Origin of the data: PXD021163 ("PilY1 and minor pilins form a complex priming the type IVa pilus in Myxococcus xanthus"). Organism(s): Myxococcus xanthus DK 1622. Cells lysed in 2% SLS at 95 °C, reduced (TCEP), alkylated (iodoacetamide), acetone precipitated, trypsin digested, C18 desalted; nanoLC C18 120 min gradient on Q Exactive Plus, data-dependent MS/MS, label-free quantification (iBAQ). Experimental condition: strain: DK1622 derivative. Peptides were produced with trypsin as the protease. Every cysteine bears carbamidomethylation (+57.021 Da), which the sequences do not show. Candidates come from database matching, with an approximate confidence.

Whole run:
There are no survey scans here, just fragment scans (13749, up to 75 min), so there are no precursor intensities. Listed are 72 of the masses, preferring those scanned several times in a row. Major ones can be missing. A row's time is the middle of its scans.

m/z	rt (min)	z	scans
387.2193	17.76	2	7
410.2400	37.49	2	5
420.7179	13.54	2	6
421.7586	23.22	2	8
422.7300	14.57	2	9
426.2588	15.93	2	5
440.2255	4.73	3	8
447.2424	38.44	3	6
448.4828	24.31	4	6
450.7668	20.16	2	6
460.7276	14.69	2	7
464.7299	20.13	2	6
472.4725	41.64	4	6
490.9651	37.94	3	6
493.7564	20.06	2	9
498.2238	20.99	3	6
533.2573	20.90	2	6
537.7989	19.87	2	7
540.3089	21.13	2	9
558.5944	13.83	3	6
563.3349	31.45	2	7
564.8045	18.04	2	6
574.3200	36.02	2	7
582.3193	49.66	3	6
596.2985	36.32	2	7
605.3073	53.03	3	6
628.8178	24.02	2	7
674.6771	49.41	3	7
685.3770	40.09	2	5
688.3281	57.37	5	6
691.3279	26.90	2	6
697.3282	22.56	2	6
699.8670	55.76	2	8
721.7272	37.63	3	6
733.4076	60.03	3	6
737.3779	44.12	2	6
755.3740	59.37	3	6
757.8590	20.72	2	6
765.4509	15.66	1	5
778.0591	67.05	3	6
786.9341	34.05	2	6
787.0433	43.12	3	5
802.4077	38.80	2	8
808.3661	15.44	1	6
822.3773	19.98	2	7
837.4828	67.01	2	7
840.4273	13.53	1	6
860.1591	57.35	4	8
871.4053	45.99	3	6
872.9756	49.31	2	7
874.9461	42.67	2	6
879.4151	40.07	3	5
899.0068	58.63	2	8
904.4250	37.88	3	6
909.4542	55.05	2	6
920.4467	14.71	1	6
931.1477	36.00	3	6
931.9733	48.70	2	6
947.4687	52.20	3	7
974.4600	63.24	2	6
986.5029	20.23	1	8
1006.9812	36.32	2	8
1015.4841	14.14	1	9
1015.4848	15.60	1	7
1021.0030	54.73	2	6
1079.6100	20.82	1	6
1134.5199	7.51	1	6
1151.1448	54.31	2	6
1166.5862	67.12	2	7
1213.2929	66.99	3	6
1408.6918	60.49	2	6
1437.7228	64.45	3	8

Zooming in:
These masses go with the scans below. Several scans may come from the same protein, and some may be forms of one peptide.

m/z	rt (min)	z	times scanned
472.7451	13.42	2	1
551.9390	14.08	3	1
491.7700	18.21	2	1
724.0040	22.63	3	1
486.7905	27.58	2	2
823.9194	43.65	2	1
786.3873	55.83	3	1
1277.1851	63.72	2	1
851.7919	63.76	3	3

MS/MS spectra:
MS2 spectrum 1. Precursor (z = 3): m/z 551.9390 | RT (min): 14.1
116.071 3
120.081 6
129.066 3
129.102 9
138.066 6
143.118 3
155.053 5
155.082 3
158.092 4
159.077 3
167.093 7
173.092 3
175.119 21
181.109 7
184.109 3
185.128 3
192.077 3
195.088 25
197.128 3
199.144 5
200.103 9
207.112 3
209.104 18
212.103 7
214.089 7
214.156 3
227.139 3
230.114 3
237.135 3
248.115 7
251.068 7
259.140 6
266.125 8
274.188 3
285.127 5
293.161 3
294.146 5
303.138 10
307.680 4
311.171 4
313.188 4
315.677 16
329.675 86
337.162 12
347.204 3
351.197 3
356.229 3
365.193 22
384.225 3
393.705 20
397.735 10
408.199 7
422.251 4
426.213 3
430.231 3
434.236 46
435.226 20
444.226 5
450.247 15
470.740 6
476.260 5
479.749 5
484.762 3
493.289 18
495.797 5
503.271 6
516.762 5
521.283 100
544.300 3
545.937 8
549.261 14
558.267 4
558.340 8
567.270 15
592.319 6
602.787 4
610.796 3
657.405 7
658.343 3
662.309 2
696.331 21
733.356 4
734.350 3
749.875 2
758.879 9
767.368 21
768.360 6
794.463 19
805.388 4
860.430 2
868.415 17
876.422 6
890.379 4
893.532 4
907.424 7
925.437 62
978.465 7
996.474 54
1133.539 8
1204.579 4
First choice: HGAALAHAGTAFDSATR
Estimated confidence: 99%
Next best: none close
Fragment annotation: {"Imm-F": 120.081, "int. GA": 129.066, "int. TA-H2O": 155.082, "y1-NH3": 158.092, "int. GT": 159.077, "a2": 167.093, "int. TA": 173.092, "y1": 175.119, "int. AH-CO": 181.109, "int. AL": 185.128, "b2": 195.088, "int. GAA": 200.103, "int. AH": 209.104, "int. AGT-H2O": 212.103, "int. AGT": 230.114, "b3-H2O": 248.115, "y2-NH3": 259.140, "b3": 266.125, "int. GAAL": 313.188, "b7 2+": 329.675, "b4": 337.162, "y3": 347.204, "b8 2+": 365.193, "b9 2+": 393.705, "a5": 422.251, "y4": 434.236, "b10-H2O 2+": 435.226, "b10 2+": 444.226, "b5": 450.247, "b11-H2O 2+": 470.740, "b11 2+": 479.749, "a6": 493.289, "b6-H2O": 503.271, "b6": 521.283, "parent-H2O 3+": 545.937, "y5": 549.261, "y11-H2O 2+": 558.267, "y11 2+": 567.270, "y12 2+": 602.787, "b13 2+": 610.796, "b7": 658.343, "y6": 696.331, "y16-H2O 2+": 749.875, "y16 2+": 758.879, "y7": 767.368, "y8": 868.415, "y9-H2O": 907.424, "y9": 925.437, "y10-H2O": 978.465, "y10": 996.474, "y11": 1133.539, "y12": 1204.579}

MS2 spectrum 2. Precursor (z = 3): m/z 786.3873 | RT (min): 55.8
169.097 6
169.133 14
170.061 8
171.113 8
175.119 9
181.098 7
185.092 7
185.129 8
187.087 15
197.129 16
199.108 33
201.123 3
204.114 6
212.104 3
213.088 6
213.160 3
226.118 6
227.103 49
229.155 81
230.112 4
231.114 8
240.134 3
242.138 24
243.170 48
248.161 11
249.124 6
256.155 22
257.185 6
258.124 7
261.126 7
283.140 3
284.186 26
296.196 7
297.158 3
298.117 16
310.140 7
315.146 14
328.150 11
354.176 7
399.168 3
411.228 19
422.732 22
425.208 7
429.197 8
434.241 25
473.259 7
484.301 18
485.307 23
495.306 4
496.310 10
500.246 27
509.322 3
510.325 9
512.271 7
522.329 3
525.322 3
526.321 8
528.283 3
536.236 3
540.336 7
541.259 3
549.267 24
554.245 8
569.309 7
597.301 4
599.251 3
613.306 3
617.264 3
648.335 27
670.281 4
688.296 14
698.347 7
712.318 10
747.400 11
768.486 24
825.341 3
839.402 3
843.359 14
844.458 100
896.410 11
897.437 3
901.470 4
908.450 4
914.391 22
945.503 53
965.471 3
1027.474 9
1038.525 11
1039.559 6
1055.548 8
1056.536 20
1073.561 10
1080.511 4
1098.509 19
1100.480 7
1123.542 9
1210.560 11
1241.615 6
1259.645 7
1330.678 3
First choice: LAPEPTETGMAWQTPVVDWTK
Estimated confidence: 99%
Next best: none close
Fragment annotation: {"b2": 185.129, "y2": 248.161, "int. PVV": 296.196, "int. EPT-H2O": 310.140, "int. EPT": 328.150, "b4": 411.228, "y7 2+": 422.732, "int. PTET": 429.197, "y3": 434.241, "y8 2+": 473.259, "y9-H2O 2+": 528.283, "y4": 549.267, "int. PEPTE": 554.245, "int. PVVDW": 597.301, "int. PTETGM": 617.264, "y5": 648.335, "int. PVVDWT": 698.347, "y6": 747.400, "y7": 844.458, "y8": 945.503, "b10": 1027.474, "y9-H2O": 1055.548, "y9-NH3": 1056.536, "y9": 1073.561, "b11-H2O": 1080.511, "b11": 1098.509, "y10": 1259.645, "y11": 1330.678}

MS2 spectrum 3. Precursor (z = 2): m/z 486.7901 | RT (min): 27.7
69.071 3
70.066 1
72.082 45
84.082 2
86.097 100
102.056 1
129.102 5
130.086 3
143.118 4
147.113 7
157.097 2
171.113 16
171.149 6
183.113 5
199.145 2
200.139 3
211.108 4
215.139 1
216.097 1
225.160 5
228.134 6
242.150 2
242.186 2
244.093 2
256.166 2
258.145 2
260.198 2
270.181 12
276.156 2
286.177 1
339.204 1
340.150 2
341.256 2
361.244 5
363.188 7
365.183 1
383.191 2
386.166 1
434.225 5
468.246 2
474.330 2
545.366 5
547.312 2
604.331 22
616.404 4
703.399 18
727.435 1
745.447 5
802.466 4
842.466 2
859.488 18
First choice: IGVVGLASEK
Estimated confidence: 99%
Next best: none close
Fragment annotation: {"Imm-V": 72.082, "Imm-K-NH3": 84.082, "Imm-L/I": 86.097, "Imm-E": 102.056, "y1-H2O": 129.102, "y1-NH3": 130.086, "a2": 143.118, "y1": 147.113, "int. GV": 157.097, "b2": 171.113, "int. VV-CO": 171.149, "int. VV": 199.145, "int. GLA": 242.150, "a3": 242.186, "int. GVV": 256.166, "y2-H2O": 258.145, "b3": 270.181, "y2": 276.156, "y3": 363.188, "y4": 434.225, "y5": 547.312, "y6": 604.331, "y7": 703.399, "y8": 802.466, "y9-NH3": 842.466, "y9": 859.488}

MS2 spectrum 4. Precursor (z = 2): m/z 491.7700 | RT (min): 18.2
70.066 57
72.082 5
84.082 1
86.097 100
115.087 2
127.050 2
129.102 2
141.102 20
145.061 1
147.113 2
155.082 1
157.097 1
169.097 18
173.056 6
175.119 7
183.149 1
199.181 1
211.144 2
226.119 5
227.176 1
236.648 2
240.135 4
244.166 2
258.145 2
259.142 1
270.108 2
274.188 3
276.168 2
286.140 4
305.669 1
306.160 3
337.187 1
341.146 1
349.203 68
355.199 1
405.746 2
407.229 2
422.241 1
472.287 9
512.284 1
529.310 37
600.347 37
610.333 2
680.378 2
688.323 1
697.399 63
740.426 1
First choice: GDLPAGPVTR
Estimated confidence: 99%
Next best: none close
Fragment annotation: {"Imm-P": 70.066, "Imm-V": 72.082, "Imm-L/I": 86.097, "int. PA-CO": 141.102, "a2": 145.061, "int. GP": 155.082, "int. PA": 169.097, "b2": 173.056, "y1": 175.119, "int. LP-CO": 183.149, "int. LP": 211.144, "int. PAG": 226.119, "a3": 258.145, "y2-NH3": 259.142, "y2": 276.168, "b3": 286.140, "y7 2+": 349.203, "int. GPVT": 355.199, "y8 2+": 405.746, "int. PAGPV": 422.241, "y4": 472.287, "y5-NH3": 512.284, "y5": 529.310, "y6": 600.347, "y7-NH3": 680.378, "y7": 697.399}

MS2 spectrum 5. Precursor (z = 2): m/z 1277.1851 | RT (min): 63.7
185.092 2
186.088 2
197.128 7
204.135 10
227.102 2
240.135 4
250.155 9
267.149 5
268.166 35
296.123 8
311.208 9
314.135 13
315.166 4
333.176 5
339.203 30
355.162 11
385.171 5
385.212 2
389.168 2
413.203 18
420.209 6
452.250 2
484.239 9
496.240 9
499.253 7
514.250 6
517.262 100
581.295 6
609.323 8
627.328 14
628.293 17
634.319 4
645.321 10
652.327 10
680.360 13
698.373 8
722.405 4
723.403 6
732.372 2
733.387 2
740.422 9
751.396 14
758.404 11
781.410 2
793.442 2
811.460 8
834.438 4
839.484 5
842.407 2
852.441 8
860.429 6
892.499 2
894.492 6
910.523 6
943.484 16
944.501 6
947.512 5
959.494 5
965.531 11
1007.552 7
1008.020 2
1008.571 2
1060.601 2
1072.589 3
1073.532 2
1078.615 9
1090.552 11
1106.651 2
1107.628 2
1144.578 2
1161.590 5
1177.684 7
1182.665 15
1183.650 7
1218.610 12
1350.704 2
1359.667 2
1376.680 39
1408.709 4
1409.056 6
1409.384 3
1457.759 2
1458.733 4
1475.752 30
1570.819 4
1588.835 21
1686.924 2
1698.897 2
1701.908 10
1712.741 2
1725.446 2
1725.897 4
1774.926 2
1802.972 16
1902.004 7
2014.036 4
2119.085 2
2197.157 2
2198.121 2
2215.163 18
First choice: APVAPSEVTLLVTGGAFGQLQPSEGK
Estimated confidence: 99%
Next best: none close
Fragment annotation: {"int. PS": 185.092, "int. GQ": 186.088, "int. PV": 197.128, "y2": 204.135, "b3-H2O": 250.155, "b3": 268.166, "int. PSE-H2O": 296.123, "a4": 311.208, "int. PSE": 314.135, "y3-H2O": 315.166, "y3": 333.176, "b4": 339.203, "int. APSE": 385.171, "int. PSEV": 413.203, "y4": 420.209, "int. PVAPS": 452.250, "y5-H2O": 499.253, "int. PSEVT": 514.250, "y5": 517.262, "int. PVAPSE": 581.295, "y6-NH3": 628.293, "b7-H2O": 634.319, "y6": 645.321, "b7": 652.327, "a8": 723.403, "b8-H2O": 733.387, "b8": 751.396, "y7": 758.404, "b9-H2O": 834.438, "b9": 852.441, "y9": 943.484, "b10-H2O": 947.512, "b10": 965.531, "b11-H2O": 1060.601, "y10-NH3": 1073.532, "b11": 1078.615, "y10": 1090.552, "y11": 1161.590, "b12": 1177.684, "y12": 1218.610, "y14": 1376.680, "y15-NH3": 1458.733, "y15": 1475.752, "y16-H2O": 1570.819, "y16": 1588.835, "y17": 1701.908, "y18": 1802.972, "y20-NH3": 2014.036, "y22-H2O": 2197.157, "y22-NH3": 2198.121, "y22": 2215.163}

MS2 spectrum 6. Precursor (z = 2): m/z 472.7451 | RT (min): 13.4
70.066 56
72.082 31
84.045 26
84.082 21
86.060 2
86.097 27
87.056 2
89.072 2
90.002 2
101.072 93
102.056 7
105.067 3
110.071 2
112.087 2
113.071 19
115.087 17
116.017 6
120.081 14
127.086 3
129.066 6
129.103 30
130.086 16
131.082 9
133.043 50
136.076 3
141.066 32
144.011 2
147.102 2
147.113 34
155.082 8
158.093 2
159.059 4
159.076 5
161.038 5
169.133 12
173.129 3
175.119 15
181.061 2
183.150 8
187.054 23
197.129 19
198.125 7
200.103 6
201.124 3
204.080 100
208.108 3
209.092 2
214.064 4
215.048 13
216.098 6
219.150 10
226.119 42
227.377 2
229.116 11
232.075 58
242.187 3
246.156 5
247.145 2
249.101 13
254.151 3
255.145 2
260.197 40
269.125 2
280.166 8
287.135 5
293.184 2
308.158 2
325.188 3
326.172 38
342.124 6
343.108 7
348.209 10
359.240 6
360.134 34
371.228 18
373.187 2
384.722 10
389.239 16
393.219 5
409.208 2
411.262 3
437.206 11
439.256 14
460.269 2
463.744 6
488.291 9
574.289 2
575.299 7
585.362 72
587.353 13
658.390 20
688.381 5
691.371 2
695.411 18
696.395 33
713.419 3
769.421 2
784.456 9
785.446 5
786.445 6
First choice: CAQPVELK
Estimated confidence: 99%
Next best: none close
Fragment annotation: {"Imm-P": 70.066, "Imm-V": 72.082, "Imm-E-H2O": 84.045, "Imm-K-NH3": 84.082, "Imm-L/I": 86.097, "Imm-Q": 101.072, "Imm-E": 102.056, "y1-H2O": 129.103, "y1-NH3": 130.086, "a1": 133.043, "y1": 147.113, "int. PV-CO": 169.133, "int. PV": 197.129, "int. QP-CO": 198.125, "int. AQ": 200.103, "int. VE-CO": 201.124, "a2": 204.080, "b2-H2O": 214.064, "int. QP": 226.119, "int. VE": 229.116, "b2": 232.075, "y2-H2O": 242.187, "y2": 260.197, "y5 2+": 293.184, "int. PVE-H2O": 308.158, "int. QPV": 325.188, "int. PVE": 326.172, "b3-H2O": 342.124, "b3-NH3": 343.108, "y6-H2O 2+": 348.209, "b3": 360.134, "y3-H2O": 371.228, "y3": 389.239, "int. PVEL": 439.256, "parent-H2O 2+": 463.744, "y5": 585.362, "y6-H2O": 695.411, "y6-NH3": 696.395, "y6": 713.419, "y7": 784.456}
Probable second peptide in the scan: ASQAVELAR [z=2] - b2 159.076, y1 175.119, y2 246.156, b3 287.135, y3 359.240, y5 587.353, y6 658.390, y7 786.445

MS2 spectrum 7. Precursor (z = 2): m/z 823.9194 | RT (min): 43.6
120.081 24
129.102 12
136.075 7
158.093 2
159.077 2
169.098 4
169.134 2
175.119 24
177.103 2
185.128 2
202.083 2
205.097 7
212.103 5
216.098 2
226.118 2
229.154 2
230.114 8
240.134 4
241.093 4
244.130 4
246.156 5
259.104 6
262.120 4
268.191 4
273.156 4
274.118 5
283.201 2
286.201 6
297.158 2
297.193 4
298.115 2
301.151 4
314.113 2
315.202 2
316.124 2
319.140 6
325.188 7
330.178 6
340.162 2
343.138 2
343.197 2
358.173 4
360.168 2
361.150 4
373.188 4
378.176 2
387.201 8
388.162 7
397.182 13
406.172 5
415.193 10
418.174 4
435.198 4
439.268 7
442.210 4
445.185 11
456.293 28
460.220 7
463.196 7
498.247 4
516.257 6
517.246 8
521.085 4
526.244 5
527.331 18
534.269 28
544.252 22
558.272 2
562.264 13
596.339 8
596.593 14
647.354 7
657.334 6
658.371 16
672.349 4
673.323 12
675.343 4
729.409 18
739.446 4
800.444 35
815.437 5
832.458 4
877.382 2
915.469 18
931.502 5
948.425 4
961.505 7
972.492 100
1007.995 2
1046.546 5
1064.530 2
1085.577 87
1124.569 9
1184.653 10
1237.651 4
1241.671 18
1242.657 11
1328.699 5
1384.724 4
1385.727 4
First choice: FGGGSGVIGDAAMAPLAR
Estimated confidence: 99%
Next best: none close
Fragment annotation: {"Imm-F": 120.081, "y1-NH3": 158.093, "int. AP": 169.098, "y1": 175.119, "a2": 177.103, "int. LA": 185.128, "int. GGS": 202.083, "b2": 205.097, "int. SGV-H2O": 226.118, "int. SGV": 244.130, "y2": 246.156, "int. GGGS": 259.104, "b3": 262.120, "int. GSGV": 301.151, "b4": 319.140, "a5": 378.176, "b5-H2O": 388.162, "b5": 406.172, "a6": 435.198, "y4-NH3": 439.268, "b6-H2O": 445.185, "y4": 456.293, "b6": 463.196, "y5": 527.331, "a7": 534.269, "b7-H2O": 544.252, "b7": 562.264, "a8": 647.354, "b8-H2O": 657.334, "y6": 658.371, "b8": 675.343, "y7": 729.409, "y8": 800.444, "y9": 915.469, "y10": 972.492, "y11": 1085.577, "y12": 1184.653, "y13": 1241.671, "y14": 1328.699, "y15": 1385.727}

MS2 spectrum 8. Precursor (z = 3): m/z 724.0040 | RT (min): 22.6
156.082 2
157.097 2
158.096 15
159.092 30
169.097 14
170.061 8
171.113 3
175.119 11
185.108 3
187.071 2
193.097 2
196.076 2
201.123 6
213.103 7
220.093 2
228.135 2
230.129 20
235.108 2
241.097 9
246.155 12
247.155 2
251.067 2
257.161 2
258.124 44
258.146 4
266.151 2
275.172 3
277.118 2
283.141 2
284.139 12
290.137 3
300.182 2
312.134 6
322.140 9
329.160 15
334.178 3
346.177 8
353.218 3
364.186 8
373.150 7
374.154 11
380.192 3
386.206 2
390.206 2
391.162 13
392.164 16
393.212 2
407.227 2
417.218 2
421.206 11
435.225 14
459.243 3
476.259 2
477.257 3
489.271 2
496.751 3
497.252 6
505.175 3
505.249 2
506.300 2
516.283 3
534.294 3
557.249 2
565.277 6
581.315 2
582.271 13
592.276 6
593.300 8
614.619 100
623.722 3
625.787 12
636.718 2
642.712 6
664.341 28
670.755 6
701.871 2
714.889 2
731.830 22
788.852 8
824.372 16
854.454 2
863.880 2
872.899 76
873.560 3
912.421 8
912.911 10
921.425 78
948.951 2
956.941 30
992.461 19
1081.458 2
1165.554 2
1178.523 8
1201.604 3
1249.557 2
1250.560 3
First choice: WAAPPANPDEEGRDAPTGYR
Estimated confidence: 99%
Next best: none close
Fragment annotation: {"Imm-W": 159.092, "int. AP": 169.097, "y1": 175.119, "int. EG": 187.071, "a2": 230.129, "b2": 258.124, "int. APP": 266.151, "int. PAN": 283.141, "int. TGY": 322.140, "b3": 329.160, "int. PPAN": 380.192, "y9 2+": 496.751, "int. PPANPD": 592.276, "y5": 593.300, "y17 3+": 614.619, "y11 2+": 625.787, "y6": 664.341, "y13 2+": 731.830, "y14 2+": 788.852, "y15 2+": 824.372, "y16 2+": 872.899, "y17-H2O 2+": 912.421, "y17-NH3 2+": 912.911, "y17 2+": 921.425, "y18 2+": 956.941, "y19 2+": 992.461, "b11": 1178.523}

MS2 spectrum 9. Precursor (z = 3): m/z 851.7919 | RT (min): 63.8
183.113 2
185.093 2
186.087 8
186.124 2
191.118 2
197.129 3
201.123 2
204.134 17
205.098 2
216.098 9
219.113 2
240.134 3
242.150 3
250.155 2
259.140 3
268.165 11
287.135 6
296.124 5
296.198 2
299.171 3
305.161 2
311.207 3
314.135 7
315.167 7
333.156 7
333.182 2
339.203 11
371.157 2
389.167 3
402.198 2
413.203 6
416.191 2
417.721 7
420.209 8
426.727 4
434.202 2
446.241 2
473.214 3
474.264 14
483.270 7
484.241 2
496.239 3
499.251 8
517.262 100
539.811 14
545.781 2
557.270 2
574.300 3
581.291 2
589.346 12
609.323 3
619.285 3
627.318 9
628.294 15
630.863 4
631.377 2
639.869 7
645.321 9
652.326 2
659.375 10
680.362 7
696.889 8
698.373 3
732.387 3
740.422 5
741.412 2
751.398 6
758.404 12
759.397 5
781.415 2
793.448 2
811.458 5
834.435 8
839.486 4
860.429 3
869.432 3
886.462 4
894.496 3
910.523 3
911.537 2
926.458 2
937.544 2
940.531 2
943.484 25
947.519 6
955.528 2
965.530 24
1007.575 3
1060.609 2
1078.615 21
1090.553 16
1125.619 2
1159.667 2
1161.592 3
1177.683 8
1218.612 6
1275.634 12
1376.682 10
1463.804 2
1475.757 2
The same neutral mass as scan 5, in a different charge state and at about the same time. Recurring here: that scan's y6, y7, y9, y10, y11, y12, y14 and y15.
First choice: APVAPSEVTLLVTGGAFGQLQPSEGK
Estimated confidence: 99%
Next best: none close
Fragment annotation: {"int. VT-H2O": 183.113, "int. PS": 185.093, "int. GQ": 186.087, "y2-H2O": 186.124, "int. AF-CO": 191.118, "int. PV": 197.129, "int. VT": 201.123, "y2": 204.134, "int. FG": 205.098, "int. TGG": 216.098, "int. AF": 219.113, "int. QL": 242.150, "b3-H2O": 250.155, "b3": 268.165, "int. TGGA": 287.135, "int. PSE-H2O": 296.124, "int. GQL": 299.171, "a4": 311.207, "int. PSE": 314.135, "y3-H2O": 315.167, "int. FGQ": 333.156, "b4": 339.203, "int. PSEG": 371.157, "y4-H2O": 402.198, "int. PSEV": 413.203, "y4": 420.209, "int. FGQL": 446.241, "y5-H2O": 499.251, "y5": 517.262, "y10 2+": 545.781, "int. PVAPSE": 581.291, "y6-NH3": 628.294, "y6": 645.321, "b7": 652.326, "b8": 751.398, "y7": 758.404, "b9-H2O": 834.435, "y8-NH3": 869.432, "y8": 886.462, "y9-NH3": 926.458, "y9": 943.484, "b10-H2O": 947.519, "b10": 965.530, "b11-H2O": 1060.609, "b11": 1078.615, "y10": 1090.553, "b12-H2O": 1159.667, "y11": 1161.592, "b12": 1177.683, "y12": 1218.612, "y13": 1275.634, "y14": 1376.682, "b16": 1463.804, "y15": 1475.757}

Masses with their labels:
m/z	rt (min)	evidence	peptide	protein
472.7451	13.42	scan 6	CAQPVELK	5'-nucleotidase family protein (Q1D9I3)
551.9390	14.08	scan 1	HGAALAHAGTAFDSATR	N-acetylmuramoyl-L-alanine amidase (Q1D8J2)
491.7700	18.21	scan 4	GDLPAGPVTR	5'-nucleotidase family protein (Q1D9I3)
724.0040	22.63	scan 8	WAAPPANPDEEGRDAPTGYR	N-acetylmuramoyl-L-alanine amidase (Q1D8J2)
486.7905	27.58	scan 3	IGVVGLASEK	5'-nucleotidase family protein (Q1D9I3)
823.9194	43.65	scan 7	FGGGSGVIGDAAMAPLAR	N-acetylmuramoyl-L-alanine amidase (Q1D8J2)
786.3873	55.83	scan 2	LAPEPTETGMAWQTPVVDWTK	5'-nucleotidase family protein (Q1D9I3)
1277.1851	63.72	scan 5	APVAPSEVTLLVTGGAFGQLQPSEGK	5'-nucleotidase family protein (Q1D9I3)
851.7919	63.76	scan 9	APVAPSEVTLLVTGGAFGQLQPSEGK	5'-nucleotidase family protein (Q1D9I3)

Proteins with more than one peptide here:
- Scans 1, 7 and 8: 3 peptides of N-acetylmuramoyl-L-alanine amidase (MXAN_2814, Q1D8J2). These scans cover residues 227-244, 454-473 and 579-595 of its 867 residues.
- Scans 2, 3, 4, 5, 6 and 9: 5 peptides of 5'-nucleotidase family protein (MXAN_2470, Q1D9I3). These scans cover residues 46-71, 195-204, 272-279, 390-399 and 478-498 of its 513 residues.